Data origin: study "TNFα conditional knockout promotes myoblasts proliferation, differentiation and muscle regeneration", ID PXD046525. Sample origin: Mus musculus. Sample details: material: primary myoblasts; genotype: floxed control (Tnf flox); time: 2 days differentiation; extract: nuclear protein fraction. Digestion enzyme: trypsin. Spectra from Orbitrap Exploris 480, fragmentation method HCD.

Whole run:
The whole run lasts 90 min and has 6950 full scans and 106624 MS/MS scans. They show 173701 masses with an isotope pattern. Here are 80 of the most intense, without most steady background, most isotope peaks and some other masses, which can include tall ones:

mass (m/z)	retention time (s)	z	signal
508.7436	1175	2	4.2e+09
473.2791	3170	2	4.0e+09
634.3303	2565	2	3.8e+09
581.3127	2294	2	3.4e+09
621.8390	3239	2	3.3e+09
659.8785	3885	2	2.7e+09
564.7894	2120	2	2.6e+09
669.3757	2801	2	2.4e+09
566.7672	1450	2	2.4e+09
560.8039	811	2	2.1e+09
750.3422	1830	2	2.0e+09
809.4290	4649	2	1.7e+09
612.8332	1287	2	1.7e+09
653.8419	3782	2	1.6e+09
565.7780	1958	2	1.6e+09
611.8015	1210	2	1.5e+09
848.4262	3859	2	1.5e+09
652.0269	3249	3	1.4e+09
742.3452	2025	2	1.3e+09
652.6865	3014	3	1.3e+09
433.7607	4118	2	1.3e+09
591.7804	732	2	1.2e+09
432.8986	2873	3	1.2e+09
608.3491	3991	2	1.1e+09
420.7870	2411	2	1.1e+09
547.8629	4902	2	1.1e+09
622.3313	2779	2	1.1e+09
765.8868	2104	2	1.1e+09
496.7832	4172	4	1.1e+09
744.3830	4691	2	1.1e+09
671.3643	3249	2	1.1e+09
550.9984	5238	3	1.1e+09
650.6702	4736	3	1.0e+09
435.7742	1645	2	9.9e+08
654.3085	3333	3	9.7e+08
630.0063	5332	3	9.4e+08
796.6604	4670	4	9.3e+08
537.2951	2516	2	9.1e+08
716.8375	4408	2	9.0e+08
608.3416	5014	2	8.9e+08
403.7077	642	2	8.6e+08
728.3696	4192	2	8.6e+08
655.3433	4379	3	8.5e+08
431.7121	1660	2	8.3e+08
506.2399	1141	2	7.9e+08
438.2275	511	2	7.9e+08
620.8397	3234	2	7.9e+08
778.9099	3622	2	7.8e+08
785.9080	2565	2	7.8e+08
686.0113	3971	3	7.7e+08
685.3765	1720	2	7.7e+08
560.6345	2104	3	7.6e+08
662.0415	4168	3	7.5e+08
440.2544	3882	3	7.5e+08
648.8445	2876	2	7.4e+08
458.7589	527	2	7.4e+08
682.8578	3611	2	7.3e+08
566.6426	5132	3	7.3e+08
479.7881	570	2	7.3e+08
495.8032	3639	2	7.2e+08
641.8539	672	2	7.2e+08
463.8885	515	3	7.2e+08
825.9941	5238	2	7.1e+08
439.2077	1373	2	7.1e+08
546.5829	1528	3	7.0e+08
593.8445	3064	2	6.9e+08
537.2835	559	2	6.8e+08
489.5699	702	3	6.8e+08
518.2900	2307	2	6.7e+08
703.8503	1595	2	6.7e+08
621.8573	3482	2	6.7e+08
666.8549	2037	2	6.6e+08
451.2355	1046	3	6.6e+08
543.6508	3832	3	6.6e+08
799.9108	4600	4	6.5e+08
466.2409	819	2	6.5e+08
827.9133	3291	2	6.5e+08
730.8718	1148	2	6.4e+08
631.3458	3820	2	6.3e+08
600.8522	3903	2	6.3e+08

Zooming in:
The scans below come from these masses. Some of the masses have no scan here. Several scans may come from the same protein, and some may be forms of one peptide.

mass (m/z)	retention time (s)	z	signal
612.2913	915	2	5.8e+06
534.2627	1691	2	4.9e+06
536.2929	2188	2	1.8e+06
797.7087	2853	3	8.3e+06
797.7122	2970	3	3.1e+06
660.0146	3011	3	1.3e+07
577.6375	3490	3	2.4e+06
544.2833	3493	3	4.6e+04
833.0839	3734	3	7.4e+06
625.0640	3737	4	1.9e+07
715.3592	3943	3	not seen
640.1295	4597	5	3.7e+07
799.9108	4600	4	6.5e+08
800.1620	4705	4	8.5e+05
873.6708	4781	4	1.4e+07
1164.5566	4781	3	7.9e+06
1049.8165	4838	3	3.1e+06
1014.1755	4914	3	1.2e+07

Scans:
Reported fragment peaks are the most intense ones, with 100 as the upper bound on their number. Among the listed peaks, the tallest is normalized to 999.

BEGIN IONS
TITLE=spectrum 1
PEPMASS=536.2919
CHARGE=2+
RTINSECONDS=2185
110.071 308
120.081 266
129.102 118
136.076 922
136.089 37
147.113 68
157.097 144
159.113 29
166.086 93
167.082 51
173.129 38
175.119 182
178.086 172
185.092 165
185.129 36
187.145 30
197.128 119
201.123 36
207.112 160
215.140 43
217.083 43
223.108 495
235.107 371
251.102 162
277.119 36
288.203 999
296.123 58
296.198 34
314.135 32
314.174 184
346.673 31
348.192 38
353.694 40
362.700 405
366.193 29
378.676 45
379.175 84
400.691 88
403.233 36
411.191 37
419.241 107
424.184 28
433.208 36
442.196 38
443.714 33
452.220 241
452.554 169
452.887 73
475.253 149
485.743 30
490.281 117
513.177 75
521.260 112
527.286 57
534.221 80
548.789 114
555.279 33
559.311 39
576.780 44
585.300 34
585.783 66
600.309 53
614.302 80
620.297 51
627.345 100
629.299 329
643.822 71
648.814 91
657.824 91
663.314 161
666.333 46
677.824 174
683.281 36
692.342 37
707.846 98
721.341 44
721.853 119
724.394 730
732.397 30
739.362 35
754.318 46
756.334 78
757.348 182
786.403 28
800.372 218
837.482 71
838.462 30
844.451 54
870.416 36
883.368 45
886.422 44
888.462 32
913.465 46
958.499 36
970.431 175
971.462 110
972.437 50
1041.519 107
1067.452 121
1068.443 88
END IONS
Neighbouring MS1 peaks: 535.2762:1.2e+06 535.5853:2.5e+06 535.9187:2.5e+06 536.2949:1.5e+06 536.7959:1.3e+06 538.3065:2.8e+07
Leading candidate: YALPHAIMR
Estimated probability: 99%
Interpreted peaks: y1 = 175.12; y3 = 419.24; y4 = 490.28; y5 = 627.35; y5++ = 314.17; y6 = 724.39; y6++ = 362.70; y7 = 837.48; b2 = 235.11; b3 = 348.19; a2 = 207.11; precursor-H2O++ = 527.29; Imm-H = 110.07; Imm-Y = 136.08

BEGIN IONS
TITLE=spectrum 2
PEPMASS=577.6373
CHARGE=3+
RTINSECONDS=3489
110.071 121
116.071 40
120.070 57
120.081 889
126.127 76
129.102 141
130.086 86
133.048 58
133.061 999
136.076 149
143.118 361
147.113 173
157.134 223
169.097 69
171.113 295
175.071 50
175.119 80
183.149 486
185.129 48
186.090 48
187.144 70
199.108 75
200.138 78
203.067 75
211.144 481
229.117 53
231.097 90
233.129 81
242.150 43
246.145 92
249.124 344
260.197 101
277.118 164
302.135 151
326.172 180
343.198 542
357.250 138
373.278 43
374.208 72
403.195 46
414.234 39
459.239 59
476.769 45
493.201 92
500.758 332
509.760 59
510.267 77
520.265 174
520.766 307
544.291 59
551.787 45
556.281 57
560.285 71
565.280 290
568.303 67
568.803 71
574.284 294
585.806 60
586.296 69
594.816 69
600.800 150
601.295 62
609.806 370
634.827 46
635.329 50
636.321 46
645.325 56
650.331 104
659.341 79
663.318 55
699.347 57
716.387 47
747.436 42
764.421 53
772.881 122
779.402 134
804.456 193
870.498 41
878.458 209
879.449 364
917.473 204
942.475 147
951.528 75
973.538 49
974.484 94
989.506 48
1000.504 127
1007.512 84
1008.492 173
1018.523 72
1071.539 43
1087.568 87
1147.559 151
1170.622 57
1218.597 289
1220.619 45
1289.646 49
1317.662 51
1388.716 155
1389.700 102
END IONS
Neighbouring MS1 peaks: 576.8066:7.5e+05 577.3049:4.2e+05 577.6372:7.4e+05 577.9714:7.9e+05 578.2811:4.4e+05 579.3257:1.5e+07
Leading candidate: VAPEEHPTLLTEAPLN
Estimated probability: 99%
Interpreted peaks: y1 = 133.06; y2 = 246.15; y3 = 343.20; y4 = 414.23; y8 = 870.50; b2 = 171.11; b6 = 663.32; b9 = 974.48; b10 = 1087.57; b10++ = 544.29; b11++ = 594.82; b12 = 1317.66; b12++ = 659.34; b13 = 1388.72; y2-NH3 = 229.12; y3-NH3 = 326.17; b11-H2O = 1170.62; b11-H2O++ = 585.81; b12-H2O++ = 650.33; a2 = 143.12; int TEA = 302.14; int PEEH = 493.20; Imm-H = 110.07

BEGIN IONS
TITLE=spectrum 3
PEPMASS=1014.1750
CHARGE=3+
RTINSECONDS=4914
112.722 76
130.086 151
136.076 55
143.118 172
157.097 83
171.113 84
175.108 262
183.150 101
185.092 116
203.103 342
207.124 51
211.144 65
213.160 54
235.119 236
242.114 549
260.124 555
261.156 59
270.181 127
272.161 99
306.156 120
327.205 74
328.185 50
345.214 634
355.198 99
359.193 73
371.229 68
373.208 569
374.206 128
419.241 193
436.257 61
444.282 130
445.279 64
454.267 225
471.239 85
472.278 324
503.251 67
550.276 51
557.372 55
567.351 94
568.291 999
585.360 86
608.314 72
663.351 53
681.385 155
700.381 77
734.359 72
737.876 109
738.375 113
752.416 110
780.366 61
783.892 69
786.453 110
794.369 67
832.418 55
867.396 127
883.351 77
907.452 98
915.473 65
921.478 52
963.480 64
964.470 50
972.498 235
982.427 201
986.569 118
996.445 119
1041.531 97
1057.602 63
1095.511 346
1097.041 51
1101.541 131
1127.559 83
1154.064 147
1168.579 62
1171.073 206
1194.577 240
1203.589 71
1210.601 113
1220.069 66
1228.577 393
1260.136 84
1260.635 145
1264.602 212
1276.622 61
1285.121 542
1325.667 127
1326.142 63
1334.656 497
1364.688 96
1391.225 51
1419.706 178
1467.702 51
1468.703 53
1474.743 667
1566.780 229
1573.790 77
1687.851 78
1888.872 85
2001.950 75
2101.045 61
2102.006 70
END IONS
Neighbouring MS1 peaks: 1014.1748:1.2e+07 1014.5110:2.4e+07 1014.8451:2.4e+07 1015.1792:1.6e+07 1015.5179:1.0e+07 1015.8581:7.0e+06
Leading candidate: TTGIVLDSGDGVTHNVPIYEGYALPHAIM
Estimated probability: 99%
Interpreted peaks: y4 = 471.24; y5 = 568.29; y6 = 681.39; y7 = 752.42; y8 = 915.47; y9 = 972.50; y10 = 1101.54; y11 = 1264.60; y13 = 1474.74; y13++ = 737.88; y14 = 1573.79; y15 = 1687.85; y17++ = 963.48; y19++ = 1041.53; y21++ = 1127.56; y22++ = 1171.07; y23++ = 1228.58; y24++ = 1285.12; y25++ = 1334.66; y27++ = 1419.71; b2 = 203.10; b3 = 260.12; b4 = 373.21; b5 = 472.28; b6 = 585.36; b7 = 700.38; b15 = 1467.70; b15++ = 734.36; b16 = 1566.78; b16++ = 783.89; b17++ = 832.42; y23-NH3++ = 1220.07; y25-H2O++ = 1325.67; y25-NH3++ = 1326.14; b2-H2O = 185.09; b3-H2O = 242.11; b4-H2O = 355.20; b5-H2O = 454.27; b6-H2O = 567.35; b25-H2O++ = 1276.62; a2 = 175.11; a4 = 345.21; a5 = 444.28; int GI-CO = 143.12; int GV = 157.10; int GI = 171.11; int PI-CO = 183.15; int PH-CO = 207.12; int PI = 211.14; int IV = 213.16; int PH = 235.12; int GIV = 270.18; int TGI = 272.16; int PHA = 306.16; int VLD = 328.19; int TGIV = 371.23; int PIY = 374.21; int ALPH = 419.24; int PIYE = 503.25; Imm-Y = 136.08; y13++ M+1 = 738.38; b15 M+1 = 1468.70

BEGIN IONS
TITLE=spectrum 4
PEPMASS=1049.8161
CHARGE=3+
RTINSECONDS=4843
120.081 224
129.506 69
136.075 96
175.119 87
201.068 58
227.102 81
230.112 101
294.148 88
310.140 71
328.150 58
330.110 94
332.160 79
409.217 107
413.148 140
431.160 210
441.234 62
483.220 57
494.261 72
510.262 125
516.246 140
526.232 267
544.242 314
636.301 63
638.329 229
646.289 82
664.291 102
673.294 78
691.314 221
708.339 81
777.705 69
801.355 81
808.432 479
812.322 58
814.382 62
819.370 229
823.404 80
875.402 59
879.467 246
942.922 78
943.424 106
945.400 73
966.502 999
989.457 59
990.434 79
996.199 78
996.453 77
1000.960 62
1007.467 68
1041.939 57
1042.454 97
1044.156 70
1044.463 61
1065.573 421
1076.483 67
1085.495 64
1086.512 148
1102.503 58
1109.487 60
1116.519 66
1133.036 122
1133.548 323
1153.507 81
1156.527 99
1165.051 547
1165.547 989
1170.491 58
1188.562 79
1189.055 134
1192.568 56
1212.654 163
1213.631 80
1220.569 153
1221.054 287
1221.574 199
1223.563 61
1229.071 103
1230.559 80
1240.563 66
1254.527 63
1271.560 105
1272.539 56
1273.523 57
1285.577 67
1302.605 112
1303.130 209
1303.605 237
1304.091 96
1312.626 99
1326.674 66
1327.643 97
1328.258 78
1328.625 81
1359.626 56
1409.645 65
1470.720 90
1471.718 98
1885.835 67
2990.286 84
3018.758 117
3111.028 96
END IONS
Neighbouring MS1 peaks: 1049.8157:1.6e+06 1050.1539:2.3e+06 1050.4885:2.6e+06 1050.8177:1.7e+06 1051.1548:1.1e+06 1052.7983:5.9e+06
Leading candidate: CPETLFQPSFIGMESAGIHETTYNSIM(+15.99)K
Estimated probability: 85%
Interpreted peaks: y2 = 294.15; y4 = 494.26; y9 = 1102.50; y17++ = 942.92; y20++ = 1116.52; y21++ = 1165.05; y22++ = 1229.07; y23++ = 1302.61; b2 = 201.07; b3 = 330.11; b4 = 431.16; b5 = 544.24; b6 = 691.31; b7 = 819.37; b22++ = 1189.06; y9-NH3 = 1085.50; y10-H2O = 1221.57; y21-CH4SO++ = 1133.04; y21-NH3++ = 1156.53; y22-NH3++ = 1220.57; b4-H2O = 413.15; b5-H2O = 526.23; b6-H2O = 673.29; b7-H2O = 801.36; b12-NH3 = 1303.61; a5 = 516.25; precursor-NH3+++ = 1044.16; int PET-H2O = 310.14; int PET = 328.15; int PSF = 332.16; int PETL = 441.23; Imm-F = 120.08; Imm-Y = 136.08; y17++ M+1 = 943.42; y21++ M+1 = 1165.55

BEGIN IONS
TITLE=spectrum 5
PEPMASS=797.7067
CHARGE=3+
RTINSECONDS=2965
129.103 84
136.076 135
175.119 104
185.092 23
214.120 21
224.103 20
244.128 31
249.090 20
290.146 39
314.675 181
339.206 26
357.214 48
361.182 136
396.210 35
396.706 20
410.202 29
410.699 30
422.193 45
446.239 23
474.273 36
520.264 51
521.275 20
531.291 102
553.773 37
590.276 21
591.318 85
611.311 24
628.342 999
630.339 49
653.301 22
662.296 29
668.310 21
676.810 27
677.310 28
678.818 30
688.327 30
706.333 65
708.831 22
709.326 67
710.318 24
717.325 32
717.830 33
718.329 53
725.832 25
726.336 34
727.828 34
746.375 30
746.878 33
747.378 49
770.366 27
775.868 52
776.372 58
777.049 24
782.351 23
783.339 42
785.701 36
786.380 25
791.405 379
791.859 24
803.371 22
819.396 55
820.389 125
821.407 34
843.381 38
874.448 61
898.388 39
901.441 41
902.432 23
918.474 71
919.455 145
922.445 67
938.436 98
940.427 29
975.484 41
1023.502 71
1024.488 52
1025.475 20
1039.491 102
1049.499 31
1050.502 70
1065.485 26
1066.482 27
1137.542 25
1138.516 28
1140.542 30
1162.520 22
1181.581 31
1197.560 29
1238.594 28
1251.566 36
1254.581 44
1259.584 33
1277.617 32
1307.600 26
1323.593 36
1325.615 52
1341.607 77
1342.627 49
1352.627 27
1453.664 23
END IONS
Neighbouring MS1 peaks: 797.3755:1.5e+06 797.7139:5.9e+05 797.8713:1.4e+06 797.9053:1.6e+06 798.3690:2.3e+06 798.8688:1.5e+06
Leading candidate: KDLYAN(+0.98)NVMSGGTTM(+15.99)YPGIADR
Estimated probability: 75%
Runners-up: KDLYANN(+0.98)VMSGGTTM(+15.99)YPGIADR (confidence 25%)
The fragments leave the site open.
Interpreted peaks for the leading candidate: y1 = 175.12; y2 = 290.15; y3 = 361.18; y4 = 474.27; y5 = 531.29; y6 = 628.34; y6++ = 314.68; y7 = 791.41; y7++ = 396.21; y8 = 938.44; y9 = 1039.49; y10 = 1140.54; y11 = 1197.56; y12 = 1254.58; y13 = 1341.61; y16++ = 843.38; b2 = 244.13; b3 = 357.21; b5 = 591.32; b6 = 706.33; b7 = 820.39; b7++ = 410.70; b8 = 919.46; b9 = 1050.50; b10 = 1137.54; b12 = 1251.57; b13 = 1352.63; b13++ = 676.81; b14 = 1453.66; y6-NH3 = 611.31; y8-CH4SO = 874.45; y11-H2O++ = 590.28; y13-CH4SO = 1277.62; y13-H2O = 1323.59; y13-H2O++ = 662.30; y14-H2O++ = 727.83; y20-H2O++ = 1065.49; b3-H2O = 339.21; b6-H2O = 688.33; b7-NH3 = 803.37; b8-H2O = 901.44; b8-NH3 = 902.43; b13-NH3++ = 668.31; b14-H2O++ = 718.33; b15-H2O++ = 791.86; precursor-CH4SO+++ = 776.37; int NV = 214.12; int TM(+15.99) = 249.09; Imm-Y = 136.08; b13++ M+1 = 677.31

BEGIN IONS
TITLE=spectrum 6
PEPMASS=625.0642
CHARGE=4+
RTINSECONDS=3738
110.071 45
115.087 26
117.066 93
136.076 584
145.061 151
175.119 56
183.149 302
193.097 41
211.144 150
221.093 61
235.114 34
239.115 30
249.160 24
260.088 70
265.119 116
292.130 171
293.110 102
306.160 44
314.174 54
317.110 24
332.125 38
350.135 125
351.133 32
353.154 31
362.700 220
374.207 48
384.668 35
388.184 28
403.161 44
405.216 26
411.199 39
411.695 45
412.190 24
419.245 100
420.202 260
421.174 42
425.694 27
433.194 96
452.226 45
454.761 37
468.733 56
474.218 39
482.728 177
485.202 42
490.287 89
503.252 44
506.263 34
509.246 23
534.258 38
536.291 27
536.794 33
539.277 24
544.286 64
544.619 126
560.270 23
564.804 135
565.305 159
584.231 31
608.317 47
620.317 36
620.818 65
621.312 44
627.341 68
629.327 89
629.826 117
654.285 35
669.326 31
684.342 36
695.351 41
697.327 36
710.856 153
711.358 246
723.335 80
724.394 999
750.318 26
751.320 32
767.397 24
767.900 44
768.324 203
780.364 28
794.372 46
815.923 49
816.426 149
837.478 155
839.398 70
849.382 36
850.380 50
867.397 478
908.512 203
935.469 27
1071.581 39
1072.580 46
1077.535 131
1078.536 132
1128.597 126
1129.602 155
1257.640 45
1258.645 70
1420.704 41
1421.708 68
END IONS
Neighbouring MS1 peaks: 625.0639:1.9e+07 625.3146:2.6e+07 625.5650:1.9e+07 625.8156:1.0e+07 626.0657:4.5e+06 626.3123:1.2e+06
Relative to scan 1, this peptide measures about 1425.66 Da heavier. Recurring here: that scan's y1, y3, y5, y5++, y6, y6++ and y7.
Leading candidate: SGDGVTHNVPIYEGYALPHAIMR
Estimated probability: 99%
Interpreted peaks: y1 = 175.12; y2 = 306.16; y3 = 419.25; y5 = 627.34; y5++ = 314.17; y6 = 724.39; y6++ = 362.70; y7 = 837.48; y8 = 908.51; y8++ = 454.76; y9 = 1071.58; y9++ = 536.29; y10 = 1128.60; y10++ = 564.80; y11 = 1257.64; y11++ = 629.33; y12 = 1420.70; y12++ = 710.86; y13++ = 767.40; y14++ = 815.92; y14+++ = 544.29; b2 = 145.06; b3 = 260.09; b4 = 317.11; b7 = 654.29; b8 = 768.32; b8++ = 384.67; b9 = 867.40; b10++ = 482.73; b11 = 1077.54; y11-H2O++ = 620.32; b8-H2O = 750.32; b9-H2O = 849.38; b9-NH3++ = 425.69; b10-NH3++ = 474.22; a2 = 117.07; a9 = 839.40; int PI-CO = 183.15; int GY-CO = 193.10; int PI = 211.14; int GY = 221.09; int TH = 239.12; int GYA = 292.13; int YEG-H2O = 332.13; int YEG = 350.14; int PIY = 374.21; int GYAL = 405.22; int EGYA = 421.17; int VTHN = 452.23; int PIYE = 503.25; int PIYEG = 560.27; int PIYEGY = 723.34; Imm-H = 110.07; Imm-Y = 136.08; y9++ M+1 = 536.79; y10++ M+1 = 565.31; y11++ M+1 = 629.83; y12++ M+1 = 711.36; y13++ M+1 = 767.90; y9 M+1 = 1072.58; b11 M+1 = 1078.54; y10 M+1 = 1129.60; y12 M+1 = 1421.71

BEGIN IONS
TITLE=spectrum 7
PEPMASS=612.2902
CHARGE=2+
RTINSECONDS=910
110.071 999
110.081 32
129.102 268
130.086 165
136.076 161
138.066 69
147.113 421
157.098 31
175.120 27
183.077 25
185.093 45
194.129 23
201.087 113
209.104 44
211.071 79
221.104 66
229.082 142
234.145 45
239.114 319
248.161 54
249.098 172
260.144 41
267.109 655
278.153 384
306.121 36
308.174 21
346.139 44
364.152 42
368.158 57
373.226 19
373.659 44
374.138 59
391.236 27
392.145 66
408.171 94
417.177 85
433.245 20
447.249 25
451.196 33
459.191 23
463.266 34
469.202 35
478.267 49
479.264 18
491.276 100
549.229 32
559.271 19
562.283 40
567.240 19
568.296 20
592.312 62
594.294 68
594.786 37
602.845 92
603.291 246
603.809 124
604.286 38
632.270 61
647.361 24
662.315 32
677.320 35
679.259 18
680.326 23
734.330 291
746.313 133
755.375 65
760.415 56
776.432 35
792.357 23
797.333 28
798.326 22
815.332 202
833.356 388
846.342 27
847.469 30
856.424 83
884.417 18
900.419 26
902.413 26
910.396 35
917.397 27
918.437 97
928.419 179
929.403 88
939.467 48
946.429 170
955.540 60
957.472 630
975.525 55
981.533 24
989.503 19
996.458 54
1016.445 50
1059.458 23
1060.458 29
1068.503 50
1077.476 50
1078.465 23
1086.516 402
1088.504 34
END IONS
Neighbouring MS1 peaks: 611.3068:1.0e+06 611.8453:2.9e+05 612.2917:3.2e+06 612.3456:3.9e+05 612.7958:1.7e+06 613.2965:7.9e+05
Leading candidate: HETTYNSIMK
Estimated probability: 99%
Interpreted peaks: y1 = 147.11; y2 = 278.15; y3 = 391.24; y4 = 478.27; y5 = 592.31; y6 = 755.38; y7 = 856.42; y8 = 957.47; y9 = 1086.52; b2 = 267.11; b3 = 368.16; b4 = 469.20; b5 = 632.27; b6 = 746.31; b6++ = 373.66; b7++ = 417.18; b8 = 946.43; b9 = 1077.48; y1-H2O = 129.10; y1-NH3 = 130.09; y2-H2O = 260.14; y3-H2O = 373.23; y8-H2O = 939.47; y9-H2O = 1068.50; b2-H2O = 249.10; b4-H2O = 451.20; b7-H2O = 815.33; b7-H2O++ = 408.17; b8-H2O = 928.42; b8-NH3 = 929.40; b9-H2O = 1059.46; a2 = 239.11; a8 = 918.44; precursor-H2O++ = 603.29; Imm-H = 110.07; Imm-Y = 136.08; b9-H2O M+1 = 1060.46

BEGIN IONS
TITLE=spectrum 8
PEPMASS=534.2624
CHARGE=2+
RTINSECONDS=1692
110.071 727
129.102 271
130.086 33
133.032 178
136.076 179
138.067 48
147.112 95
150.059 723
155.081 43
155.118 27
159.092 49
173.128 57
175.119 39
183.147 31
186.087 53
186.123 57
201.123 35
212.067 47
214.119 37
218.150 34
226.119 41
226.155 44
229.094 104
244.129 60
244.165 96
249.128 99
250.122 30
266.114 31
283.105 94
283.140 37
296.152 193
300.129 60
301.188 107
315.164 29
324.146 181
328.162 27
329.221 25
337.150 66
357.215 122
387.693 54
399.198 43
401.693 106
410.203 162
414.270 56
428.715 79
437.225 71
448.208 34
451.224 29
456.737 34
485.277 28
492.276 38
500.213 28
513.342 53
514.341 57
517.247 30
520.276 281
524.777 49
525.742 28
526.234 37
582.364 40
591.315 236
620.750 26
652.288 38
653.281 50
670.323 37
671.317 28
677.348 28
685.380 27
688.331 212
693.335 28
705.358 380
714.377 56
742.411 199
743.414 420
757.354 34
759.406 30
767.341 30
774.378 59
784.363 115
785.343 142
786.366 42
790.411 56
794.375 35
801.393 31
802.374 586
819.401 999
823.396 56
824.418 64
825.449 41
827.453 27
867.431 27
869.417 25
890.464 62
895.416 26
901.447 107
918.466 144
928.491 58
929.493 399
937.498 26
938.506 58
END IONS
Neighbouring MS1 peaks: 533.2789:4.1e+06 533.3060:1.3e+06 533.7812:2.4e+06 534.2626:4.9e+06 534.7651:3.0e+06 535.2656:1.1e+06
Leading candidate: KDLYANNVM
Estimated probability: 99%
Interpreted peaks: y1 = 150.06; y2 = 249.13; b2 = 244.13; b3 = 357.22; b4 = 520.28; b5 = 591.32; b6 = 705.36; b7 = 819.40; b7++ = 410.20; b8 = 918.47; b2-H2O = 226.12; b6-NH3 = 688.33; b7-H2O = 801.39; b7-NH3 = 802.37; b7-NH3++ = 401.69; b8-NH3 = 901.45; b8-NH3++ = 451.22; a3 = 329.22; int AN = 186.09; int NV-CO = 186.12; int NV = 214.12; int NN = 229.09; int ANN = 300.13; int NNV = 328.16; int ANNV = 399.20; Imm-Y = 136.08

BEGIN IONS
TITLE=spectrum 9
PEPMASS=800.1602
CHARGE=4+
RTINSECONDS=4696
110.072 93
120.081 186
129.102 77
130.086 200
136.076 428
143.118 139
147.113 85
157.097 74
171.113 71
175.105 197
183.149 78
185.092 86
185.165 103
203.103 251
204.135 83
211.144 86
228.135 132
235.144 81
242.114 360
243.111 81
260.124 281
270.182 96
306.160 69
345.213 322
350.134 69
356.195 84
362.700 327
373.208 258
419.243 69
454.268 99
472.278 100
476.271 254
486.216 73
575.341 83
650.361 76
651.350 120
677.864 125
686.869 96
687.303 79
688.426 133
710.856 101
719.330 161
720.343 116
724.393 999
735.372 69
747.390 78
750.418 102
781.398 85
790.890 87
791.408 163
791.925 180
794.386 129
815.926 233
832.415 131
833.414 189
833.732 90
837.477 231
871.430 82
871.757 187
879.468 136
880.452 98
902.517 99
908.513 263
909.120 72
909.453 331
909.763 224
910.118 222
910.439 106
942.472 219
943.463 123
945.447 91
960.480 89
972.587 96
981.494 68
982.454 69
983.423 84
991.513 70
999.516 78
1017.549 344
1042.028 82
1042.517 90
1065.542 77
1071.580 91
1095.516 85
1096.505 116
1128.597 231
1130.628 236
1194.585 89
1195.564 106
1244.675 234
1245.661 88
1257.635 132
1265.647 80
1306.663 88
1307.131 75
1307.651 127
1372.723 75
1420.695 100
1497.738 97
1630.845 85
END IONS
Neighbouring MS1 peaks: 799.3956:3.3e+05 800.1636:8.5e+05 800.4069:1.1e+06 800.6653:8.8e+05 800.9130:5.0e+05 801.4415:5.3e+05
Against scan 3, this peptide measures about 157.11 Da heavier. Recurring here: that scan's b2, b3, b4 and b5. Moved by the same mass, divided by the ion's charge: that scan's y17++ to 1042.03 (y18++ here), y23++ to 1307.13 (y24++ here).
Leading candidate: TTGIVLDSGDGVTHN(+0.98)VPIYEGYALPHAIMR
Estimated probability: 55%
Runners-up: TTGIVLDSGDGVTHNVPIYEGYALPHAIMR isolated at M+1 (confidence 30%)
The extra dalton could be deamidation or an isotope peak.
Interpreted peaks for the leading candidate: y2 = 306.16; y3 = 419.24; y6 = 724.39; y6++ = 362.70; y7 = 837.48; y8 = 908.51; y9 = 1071.58; y10 = 1128.60; y11 = 1257.64; y12 = 1420.70; y12++ = 710.86; y14 = 1630.85; y14++ = 815.93; y17++ = 991.51; y18++ = 1042.03; y23+++ = 833.41; y24++ = 1307.13; y24+++ = 871.76; y25+++ = 909.45; y26+++ = 942.47; y27++++ = 735.37; b2 = 203.10; b3 = 260.12; b4 = 373.21; b5 = 472.28; b2-H2O = 185.09; b3-H2O = 242.11; b5-H2O = 454.27; b18-H2O++ = 880.45; a2 = 175.11; a4 = 345.21; int GV-CO = 129.10; int GI-CO = 143.12; int GV = 157.10; int GI = 171.11; int PI-CO = 183.15; int PI = 211.14; int GIV = 270.18; int YEG = 350.13; Imm-H = 110.07; Imm-Y = 136.08

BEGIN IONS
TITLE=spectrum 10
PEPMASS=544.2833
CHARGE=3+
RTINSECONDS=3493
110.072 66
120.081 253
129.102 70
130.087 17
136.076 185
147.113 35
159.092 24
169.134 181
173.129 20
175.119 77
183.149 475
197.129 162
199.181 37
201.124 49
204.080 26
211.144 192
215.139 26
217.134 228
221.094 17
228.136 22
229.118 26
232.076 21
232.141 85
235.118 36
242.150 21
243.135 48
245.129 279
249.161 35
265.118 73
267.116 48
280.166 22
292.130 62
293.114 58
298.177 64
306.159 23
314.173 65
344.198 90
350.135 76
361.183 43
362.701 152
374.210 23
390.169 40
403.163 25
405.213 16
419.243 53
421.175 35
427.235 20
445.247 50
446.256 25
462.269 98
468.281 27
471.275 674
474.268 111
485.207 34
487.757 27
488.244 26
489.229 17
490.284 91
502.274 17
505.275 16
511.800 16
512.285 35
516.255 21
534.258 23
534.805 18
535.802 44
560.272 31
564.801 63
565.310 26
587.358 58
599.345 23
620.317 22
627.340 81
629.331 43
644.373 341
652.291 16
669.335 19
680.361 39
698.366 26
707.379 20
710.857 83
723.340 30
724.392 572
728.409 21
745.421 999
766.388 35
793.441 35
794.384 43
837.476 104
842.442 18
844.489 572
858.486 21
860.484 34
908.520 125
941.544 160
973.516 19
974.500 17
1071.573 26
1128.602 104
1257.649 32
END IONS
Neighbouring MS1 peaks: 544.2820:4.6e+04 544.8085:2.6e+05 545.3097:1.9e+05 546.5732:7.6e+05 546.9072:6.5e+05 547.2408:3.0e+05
Compared with scan 1, this peptide measures about 559.26 Da heavier. Recurring here: scan 1's y1, y3, y4, y5, y5++, y6, y6++ and y7. Moved by the same mass: scan 1's b2 to 794.38 (b7 here).
Leading candidate: PIYEGYALPHAIMR
Estimated probability: 99%
Interpreted peaks: y1 = 175.12; y2 = 306.16; y3 = 419.24; y4 = 490.28; y5 = 627.34; y5++ = 314.17; y6 = 724.39; y6++ = 362.70; y7 = 837.48; y8 = 908.52; y9 = 1071.57; y10 = 1128.60; y10++ = 564.80; y11 = 1257.65; y11++ = 629.33; y12++ = 710.86; b2 = 211.14; b3 = 374.21; b5 = 560.27; b6 = 723.34; b7 = 794.38; y6-NH3 = 707.38; y8-NH3++ = 446.26; y11-H2O++ = 620.32; a2 = 183.15; int GYA = 292.13; int YEG = 350.14; int GYAL = 405.21; int EGYA = 421.18; int YALP = 445.25; Imm-H = 110.07; Imm-Y = 136.08

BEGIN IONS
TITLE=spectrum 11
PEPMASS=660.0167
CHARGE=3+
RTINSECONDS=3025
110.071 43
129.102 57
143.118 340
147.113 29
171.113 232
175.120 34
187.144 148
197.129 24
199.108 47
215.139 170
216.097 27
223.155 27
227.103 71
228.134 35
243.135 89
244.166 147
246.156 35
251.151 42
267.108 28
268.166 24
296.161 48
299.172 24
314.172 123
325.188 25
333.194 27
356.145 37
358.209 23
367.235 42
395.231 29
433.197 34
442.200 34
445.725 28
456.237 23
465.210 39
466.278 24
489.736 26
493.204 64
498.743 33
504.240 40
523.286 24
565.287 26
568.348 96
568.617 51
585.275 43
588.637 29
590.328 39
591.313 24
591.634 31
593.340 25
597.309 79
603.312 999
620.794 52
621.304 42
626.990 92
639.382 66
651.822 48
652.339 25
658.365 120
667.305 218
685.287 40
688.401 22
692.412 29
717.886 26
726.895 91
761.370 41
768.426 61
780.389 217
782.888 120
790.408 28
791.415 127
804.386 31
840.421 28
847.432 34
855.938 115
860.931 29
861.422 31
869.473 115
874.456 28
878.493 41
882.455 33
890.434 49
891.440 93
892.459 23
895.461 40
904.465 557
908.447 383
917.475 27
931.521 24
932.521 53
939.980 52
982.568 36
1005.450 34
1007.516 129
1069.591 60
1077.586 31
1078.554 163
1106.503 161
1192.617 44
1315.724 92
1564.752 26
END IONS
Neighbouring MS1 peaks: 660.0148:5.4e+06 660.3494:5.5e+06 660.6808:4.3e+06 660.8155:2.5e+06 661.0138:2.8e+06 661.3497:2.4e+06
Leading candidate: no reliable match

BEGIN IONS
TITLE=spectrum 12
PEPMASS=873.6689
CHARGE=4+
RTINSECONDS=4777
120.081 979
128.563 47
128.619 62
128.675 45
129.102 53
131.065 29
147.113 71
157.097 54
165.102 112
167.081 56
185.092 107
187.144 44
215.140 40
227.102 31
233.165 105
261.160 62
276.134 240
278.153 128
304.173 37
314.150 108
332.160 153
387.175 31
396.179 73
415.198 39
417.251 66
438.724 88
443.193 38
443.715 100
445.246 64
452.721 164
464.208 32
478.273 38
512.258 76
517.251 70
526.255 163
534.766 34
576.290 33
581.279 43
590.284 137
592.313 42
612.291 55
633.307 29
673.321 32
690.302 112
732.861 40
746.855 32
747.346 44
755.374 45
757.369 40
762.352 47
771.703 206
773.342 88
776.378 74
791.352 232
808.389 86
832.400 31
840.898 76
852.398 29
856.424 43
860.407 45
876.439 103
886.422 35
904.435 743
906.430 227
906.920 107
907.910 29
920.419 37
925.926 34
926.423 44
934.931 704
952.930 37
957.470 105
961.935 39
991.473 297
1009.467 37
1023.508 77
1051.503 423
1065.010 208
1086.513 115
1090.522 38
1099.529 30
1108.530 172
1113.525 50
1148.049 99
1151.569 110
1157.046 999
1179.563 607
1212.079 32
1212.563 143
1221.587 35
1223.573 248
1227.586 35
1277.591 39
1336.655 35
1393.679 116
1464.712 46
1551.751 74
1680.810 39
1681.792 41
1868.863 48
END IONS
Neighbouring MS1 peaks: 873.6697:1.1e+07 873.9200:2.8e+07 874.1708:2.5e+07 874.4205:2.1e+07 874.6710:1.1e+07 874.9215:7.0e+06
Compared with scan 7, this peptide measures about 2268.08 Da heavier. The peaks in common include scan 7's y1, y2, y4, y5, y6, y7, y8 and y9.
Leading candidate: FRC(+57.02)PETLFQPSFIGMESAGIHETTYNSIMK
Estimated probability: 99%
Interpreted peaks: y1 = 147.11; y2 = 278.15; y4 = 478.27; y5 = 592.31; y6 = 755.37; y7 = 856.42; y8 = 957.47; y9 = 1086.51; y10 = 1223.57; y10++ = 612.29; y11 = 1336.66; y12 = 1393.68; y13 = 1464.71; y13++ = 732.86; y14 = 1551.75; y14++ = 776.38; y17 = 1868.86; y17++ = 934.93; y18++ = 991.47; y19++ = 1065.01; y20++ = 1108.53; y21++ = 1157.05; y21+++ = 771.70; b2 = 304.17; b3 = 464.21; b5 = 690.30; b6 = 791.35; b6++ = 396.18; b7 = 904.44; b7++ = 452.72; b8 = 1051.50; b8++ = 526.26; b9 = 1179.56; b9++ = 590.28; b14 = 1680.81; b15++ = 906.43; y1-H2O = 129.10; y2-NH3++ = 131.07; y17-H2O++ = 925.93; y17-NH3++ = 926.42; y21-H2O++ = 1148.05; y22-H2O++ = 1212.08; y22-NH3++ = 1212.56; b6-H2O = 773.34; b6-H2O++ = 387.18; b7-H2O = 886.42; b7-H2O++ = 443.72; b8-H2O++ = 517.25; b9-H2O++ = 581.28; b11-H2O++ = 673.32; b12-H2O++ = 746.86; b12-NH3++ = 747.35; b14-NH3++ = 832.40; a7 = 876.44; a8 = 1023.51; a9 = 1151.57; int PS-CO = 157.10; int PS-H2O = 167.08; int PS = 185.09; int TL-CO = 187.14; int TL = 215.14; int PE = 227.10; int LF-CO = 233.17; int LF = 261.16; int FQ = 276.13; int PSF-H2O = 314.15; int PSF = 332.16; int PSFI = 445.25; int PSFIGM = 633.31; Imm-F = 120.08

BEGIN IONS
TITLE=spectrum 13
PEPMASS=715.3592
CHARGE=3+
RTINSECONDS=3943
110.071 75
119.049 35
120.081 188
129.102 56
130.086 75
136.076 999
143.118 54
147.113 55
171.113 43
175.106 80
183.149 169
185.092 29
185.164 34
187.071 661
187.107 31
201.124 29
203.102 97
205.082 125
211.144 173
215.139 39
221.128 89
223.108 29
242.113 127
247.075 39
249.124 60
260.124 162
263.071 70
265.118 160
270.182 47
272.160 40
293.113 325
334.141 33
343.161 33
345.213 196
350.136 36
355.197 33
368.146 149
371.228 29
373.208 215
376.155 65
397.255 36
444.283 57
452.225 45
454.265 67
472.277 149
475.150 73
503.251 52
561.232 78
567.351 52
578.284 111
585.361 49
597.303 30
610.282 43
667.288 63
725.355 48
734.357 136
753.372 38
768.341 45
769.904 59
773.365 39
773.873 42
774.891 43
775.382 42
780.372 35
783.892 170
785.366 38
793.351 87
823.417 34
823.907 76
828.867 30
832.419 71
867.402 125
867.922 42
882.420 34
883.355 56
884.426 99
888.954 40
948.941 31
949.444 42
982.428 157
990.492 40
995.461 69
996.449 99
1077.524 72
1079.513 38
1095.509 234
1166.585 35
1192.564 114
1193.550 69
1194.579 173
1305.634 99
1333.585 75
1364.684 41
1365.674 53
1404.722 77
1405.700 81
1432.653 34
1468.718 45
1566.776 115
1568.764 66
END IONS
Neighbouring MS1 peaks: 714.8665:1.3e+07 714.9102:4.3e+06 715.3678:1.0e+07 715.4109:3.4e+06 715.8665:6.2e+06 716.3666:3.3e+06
Relative to scan 3, this peptide measures about 896.45 Da lighter. Shared peaks include that scan's b3, b4, b5, b6, b15++, b16, b16++ and b17++. Moved by the same mass: that scan's y11 to 368.15 (y3 here), y13 to 578.28 (y5 here).
Leading candidate: TTGIVLDSGDGVTHNVPIYEG
Estimated probability: 99%
Interpreted peaks: y2 = 205.08; y3 = 368.15; y5 = 578.28; b2 = 203.10; b3 = 260.12; b4 = 373.21; b5 = 472.28; b6 = 585.36; b15++ = 734.36; b16 = 1566.78; b16++ = 783.89; b17++ = 832.42; b18++ = 888.95; y2-H2O = 187.07; y3-H2O = 350.14; b2-H2O = 185.09; b3-H2O = 242.11; b4-H2O = 355.20; b5-H2O = 454.27; b6-H2O = 567.35; b15-H2O++ = 725.36; b16-H2O++ = 774.89; b16-NH3++ = 775.38; b17-H2O++ = 823.42; b17-NH3++ = 823.91; a2 = 175.11; a4 = 345.21; a5 = 444.28; int GI-CO = 143.12; int GI = 171.11; int PI-CO = 183.15; int VT = 201.12; int PI = 211.14; int YE-CO = 265.12; int GIV = 270.18; int TGI = 272.16; int YE = 293.11; int TGIV = 371.23; int VTHN = 452.23; int PIYE = 503.25; Imm-H = 110.07; Imm-Y = 136.08

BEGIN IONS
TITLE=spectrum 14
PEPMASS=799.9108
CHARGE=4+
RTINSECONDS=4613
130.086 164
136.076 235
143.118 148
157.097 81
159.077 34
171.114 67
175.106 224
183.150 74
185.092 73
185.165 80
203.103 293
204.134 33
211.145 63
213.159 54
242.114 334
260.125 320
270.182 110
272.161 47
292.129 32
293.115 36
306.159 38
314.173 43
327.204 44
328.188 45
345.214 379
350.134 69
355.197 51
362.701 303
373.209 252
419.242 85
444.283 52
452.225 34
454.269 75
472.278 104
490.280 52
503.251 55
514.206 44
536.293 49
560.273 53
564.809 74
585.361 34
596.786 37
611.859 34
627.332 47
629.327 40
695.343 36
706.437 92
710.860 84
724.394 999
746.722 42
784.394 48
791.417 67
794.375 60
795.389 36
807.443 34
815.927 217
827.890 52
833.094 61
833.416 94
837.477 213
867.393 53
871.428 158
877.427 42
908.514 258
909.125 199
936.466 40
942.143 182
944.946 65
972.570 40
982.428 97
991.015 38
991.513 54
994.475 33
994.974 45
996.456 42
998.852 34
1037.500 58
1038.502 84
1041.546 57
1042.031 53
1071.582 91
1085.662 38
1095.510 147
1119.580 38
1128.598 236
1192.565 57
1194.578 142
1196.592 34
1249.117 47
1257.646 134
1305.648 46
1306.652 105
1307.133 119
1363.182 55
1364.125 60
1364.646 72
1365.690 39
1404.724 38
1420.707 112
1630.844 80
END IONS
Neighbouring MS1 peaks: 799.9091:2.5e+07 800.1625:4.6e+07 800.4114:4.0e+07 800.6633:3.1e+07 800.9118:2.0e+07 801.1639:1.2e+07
Relative to scan 3, this peptide measures about 156.11 Da heavier. Recurring here: that scan's b2, b3, b4, b5 and b6. Moved by the same mass: that scan's y5 to 724.39 (y6 here), y6 to 837.48 (y7 here), y7 to 908.51 (y8 here), y8 to 1071.58 (y9 here), y9 to 1128.60 (y10 here).
Leading candidate: TTGIVLDSGDGVTHNVPIYEGYALPHAIMR
Estimated probability: 99%
Interpreted peaks: y2 = 306.16; y3 = 419.24; y4 = 490.28; y5 = 627.33; y5++ = 314.17; y6 = 724.39; y6++ = 362.70; y7 = 837.48; y8 = 908.51; y9 = 1071.58; y9++ = 536.29; y10 = 1128.60; y10++ = 564.81; y11 = 1257.65; y11++ = 629.33; y12 = 1420.71; y12++ = 710.86; y14 = 1630.84; y14++ = 815.93; y17++ = 991.02; y18++ = 1041.55; y20++ = 1119.58; y20+++ = 746.72; y23++ = 1249.12; y23+++ = 833.09; y24++ = 1306.65; y24+++ = 871.43; y25++ = 1363.18; y25+++ = 909.13; y26+++ = 942.14; y28+++ = 998.85; b2 = 203.10; b3 = 260.13; b4 = 373.21; b5 = 472.28; b6 = 585.36; y22-H2O++ = 1196.59; b2-H2O = 185.09; b3-H2O = 242.11; b4-H2O = 355.20; b5-H2O = 454.27; a2 = 175.11; a4 = 345.21; a5 = 444.28; int GI-CO = 143.12; int GV = 157.10; int TG = 159.08; int GI = 171.11; int PI-CO = 183.15; int IV-CO = 185.17; int PI = 211.15; int IV = 213.16; int GIV = 270.18; int TGI = 272.16; int GYA = 292.13; int YE = 293.12; int VLD = 328.19; int YEG = 350.13; int VTHN = 452.23; int PIYE = 503.25; int PIYEG = 560.27; Imm-Y = 136.08; y17++ M+1 = 991.51

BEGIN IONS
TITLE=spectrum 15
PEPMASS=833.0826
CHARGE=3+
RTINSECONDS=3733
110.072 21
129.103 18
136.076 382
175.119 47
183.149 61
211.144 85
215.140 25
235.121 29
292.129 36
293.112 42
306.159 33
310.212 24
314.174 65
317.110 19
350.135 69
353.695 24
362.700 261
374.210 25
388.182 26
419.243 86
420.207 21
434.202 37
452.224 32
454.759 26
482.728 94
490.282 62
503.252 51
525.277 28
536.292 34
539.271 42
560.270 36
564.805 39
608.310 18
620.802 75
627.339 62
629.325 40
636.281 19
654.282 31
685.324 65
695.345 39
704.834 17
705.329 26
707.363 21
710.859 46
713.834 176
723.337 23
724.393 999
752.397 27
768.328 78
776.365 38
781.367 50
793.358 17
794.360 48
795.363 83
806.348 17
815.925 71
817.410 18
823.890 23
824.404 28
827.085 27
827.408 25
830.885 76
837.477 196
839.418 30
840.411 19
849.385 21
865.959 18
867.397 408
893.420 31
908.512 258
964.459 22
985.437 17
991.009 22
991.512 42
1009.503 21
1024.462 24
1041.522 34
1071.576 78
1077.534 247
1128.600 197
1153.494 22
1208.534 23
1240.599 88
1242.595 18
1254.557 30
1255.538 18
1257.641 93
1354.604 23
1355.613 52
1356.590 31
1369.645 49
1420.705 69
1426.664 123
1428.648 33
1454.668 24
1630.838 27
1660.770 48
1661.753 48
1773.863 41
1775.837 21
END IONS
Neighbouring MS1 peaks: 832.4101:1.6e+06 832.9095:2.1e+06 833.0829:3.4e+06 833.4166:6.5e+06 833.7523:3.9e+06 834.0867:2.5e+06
The same neutral mass as scan 6, in a different charge state and at about the same time. The peaks in common include scan 6's y9++, y10, y10++, y11, y11++, y12, y12++ and y14++.
Leading candidate: SGDGVTHNVPIYEGYALPHAIMR
Estimated probability: 99%
Interpreted peaks: y1 = 175.12; y2 = 306.16; y3 = 419.24; y4 = 490.28; y5 = 627.34; y5++ = 314.17; y6 = 724.39; y6++ = 362.70; y7 = 837.48; y8 = 908.51; y8++ = 454.76; y9 = 1071.58; y9++ = 536.29; y10 = 1128.60; y10++ = 564.81; y11 = 1257.64; y11++ = 629.33; y12 = 1420.71; y12++ = 710.86; y14 = 1630.84; y14++ = 815.93; y17++ = 991.01; b4 = 317.11; b7 = 654.28; b8 = 768.33; b9 = 867.40; b9++ = 434.20; b10 = 964.46; b10++ = 482.73; b11 = 1077.53; b11++ = 539.27; b12 = 1240.60; b12++ = 620.80; b13 = 1369.65; b13++ = 685.32; b14 = 1426.66; b14++ = 713.83; b15++ = 795.36; b16 = 1660.77; b16++ = 830.89; b17 = 1773.86; y6-NH3 = 707.36; b7-H2O = 636.28; b9-H2O = 849.39; b14-H2O++ = 704.83; precursor-H2O+++ = 827.09; precursor-NH3+++ = 827.41; int PI-CO = 183.15; int PI = 211.14; int PH = 235.12; int GYA = 292.13; int YE = 293.11; int VPI = 310.21; int YEG = 350.14; int PIY = 374.21; int VTHN = 452.22; int PIYE = 503.25; int PIYEG = 560.27; int PIYEGY = 723.34; Imm-H = 110.07; Imm-Y = 136.08; b14-H2O++ M+1 = 705.33; y17++ M+1 = 991.51

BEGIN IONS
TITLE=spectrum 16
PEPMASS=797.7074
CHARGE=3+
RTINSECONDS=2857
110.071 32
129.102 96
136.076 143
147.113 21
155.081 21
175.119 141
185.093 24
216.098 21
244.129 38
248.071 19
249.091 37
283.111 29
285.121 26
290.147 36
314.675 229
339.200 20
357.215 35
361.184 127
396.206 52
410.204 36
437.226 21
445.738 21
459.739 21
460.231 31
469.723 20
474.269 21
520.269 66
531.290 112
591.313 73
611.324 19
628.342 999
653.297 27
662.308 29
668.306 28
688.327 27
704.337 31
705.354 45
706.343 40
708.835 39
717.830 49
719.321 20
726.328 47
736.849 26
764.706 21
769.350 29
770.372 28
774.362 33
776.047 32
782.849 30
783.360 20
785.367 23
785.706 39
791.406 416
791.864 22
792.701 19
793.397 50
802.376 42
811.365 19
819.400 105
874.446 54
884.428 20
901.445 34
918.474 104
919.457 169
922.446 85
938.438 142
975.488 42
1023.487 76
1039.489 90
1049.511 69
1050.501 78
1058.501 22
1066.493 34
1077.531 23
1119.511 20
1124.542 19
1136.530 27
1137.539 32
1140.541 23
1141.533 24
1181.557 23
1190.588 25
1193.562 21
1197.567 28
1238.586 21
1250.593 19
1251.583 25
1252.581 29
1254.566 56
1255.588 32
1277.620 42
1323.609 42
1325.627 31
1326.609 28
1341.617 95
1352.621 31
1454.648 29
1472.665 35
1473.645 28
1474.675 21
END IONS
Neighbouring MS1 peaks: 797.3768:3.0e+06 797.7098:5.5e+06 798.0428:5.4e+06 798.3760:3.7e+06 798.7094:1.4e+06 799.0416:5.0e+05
Leading candidate: KDLYANNVMSGGTTM(+15.99)YPGIADR isolated at M+1
Estimated probability: 85%
Interpreted peaks: y1 = 175.12; y2 = 290.15; y3 = 361.18; y4 = 474.27; y5 = 531.29; y6 = 628.34; y6++ = 314.68; y7 = 791.41; y7++ = 396.21; y8 = 938.44; y8++ = 469.72; y9 = 1039.49; y10 = 1140.54; y11 = 1197.57; y12 = 1254.57; y13 = 1341.62; y14 = 1472.67; b2 = 244.13; b3 = 357.22; b5 = 591.31; b6 = 705.35; b7 = 819.40; b7++ = 410.20; b8 = 918.47; b8++ = 459.74; b9 = 1049.51; b10 = 1136.53; b11 = 1193.56; b12 = 1250.59; y6-NH3 = 611.32; y8-CH4SO = 874.45; y9-CH4SO = 975.49; y12-CH4SO = 1190.59; y13-CH4SO = 1277.62; y13-H2O = 1323.61; y13-H2O++ = 662.31; y14-H2O = 1454.65; b3-H2O = 339.20; b6-NH3 = 688.33; b7-NH3 = 802.38; b8-NH3 = 901.45; b10-NH3 = 1119.51; b14-H2O++ = 717.83; precursor-CH4SO+++ = 776.05; int PG = 155.08; int GGT = 216.10; int TM(+15.99) = 249.09; Imm-Y = 136.08; b10 M+1 = 1137.54

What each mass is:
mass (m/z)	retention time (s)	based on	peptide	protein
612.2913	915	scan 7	HETTYNSIMK	Acta1 (or a close relative)
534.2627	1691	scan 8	KDLYANNVM	Acta1
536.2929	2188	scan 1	YALPHAIMR	Acta1 (or a close relative)
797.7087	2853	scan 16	KDLYANNVMSGGTTM(+15.99)YPGIADR isolated at M+1	Acta1
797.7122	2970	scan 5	KDLYAN(+0.98)NVMSGGTTM(+15.99)YPGIADR (site uncertain)	Acta1
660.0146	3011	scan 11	no label	-
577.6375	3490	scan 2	VAPEEHPTLLTEAPLN	Acta1 (or a close relative)
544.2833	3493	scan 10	PIYEGYALPHAIMR	Acta1 (or a close relative)
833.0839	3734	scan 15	SGDGVTHNVPIYEGYALPHAIMR	Acta1 (or a close relative)
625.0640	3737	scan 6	SGDGVTHNVPIYEGYALPHAIMR	Acta1 (or a close relative)
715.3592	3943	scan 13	TTGIVLDSGDGVTHNVPIYEG	Acta1 (or a close relative)
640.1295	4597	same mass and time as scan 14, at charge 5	TTGIVLDSGDGVTHNVPIYEGYALPHAIMR	Acta1 (or a close relative)
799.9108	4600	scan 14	TTGIVLDSGDGVTHNVPIYEGYALPHAIMR	Acta1 (or a close relative)
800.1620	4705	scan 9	TTGIVLDSGDGVTHN(+0.98)VPIYEGYALPHAIMR (uncertain)	Acta1 (or a close relative)
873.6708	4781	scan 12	FRC(+57.02)PETLFQPSFIGMESAGIHETTYNSIMK	Acta1 (or a close relative)
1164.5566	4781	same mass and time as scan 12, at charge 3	FRC(+57.02)PETLFQPSFIGMESAGIHETTYNSIMK	Acta1 (or a close relative)
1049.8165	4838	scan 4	CPETLFQPSFIGMESAGIHETTYNSIM(+15.99)K	Acta1 (or a close relative)
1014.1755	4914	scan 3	TTGIVLDSGDGVTHNVPIYEGYALPHAIM	Acta1 (or a close relative)

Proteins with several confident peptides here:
- Scans 1, 2, 3, 4, 5, 6, 7, 8, 9, 10, 12, 13, 14, 15 and 16: 12 peptides of Actin, alpha skeletal muscle (Acta1, P68134). These scans cover residues 98-113, 150-179, 257-286 and 293-314 of its 377 residues. 10 of the peptides could also come from a close relative.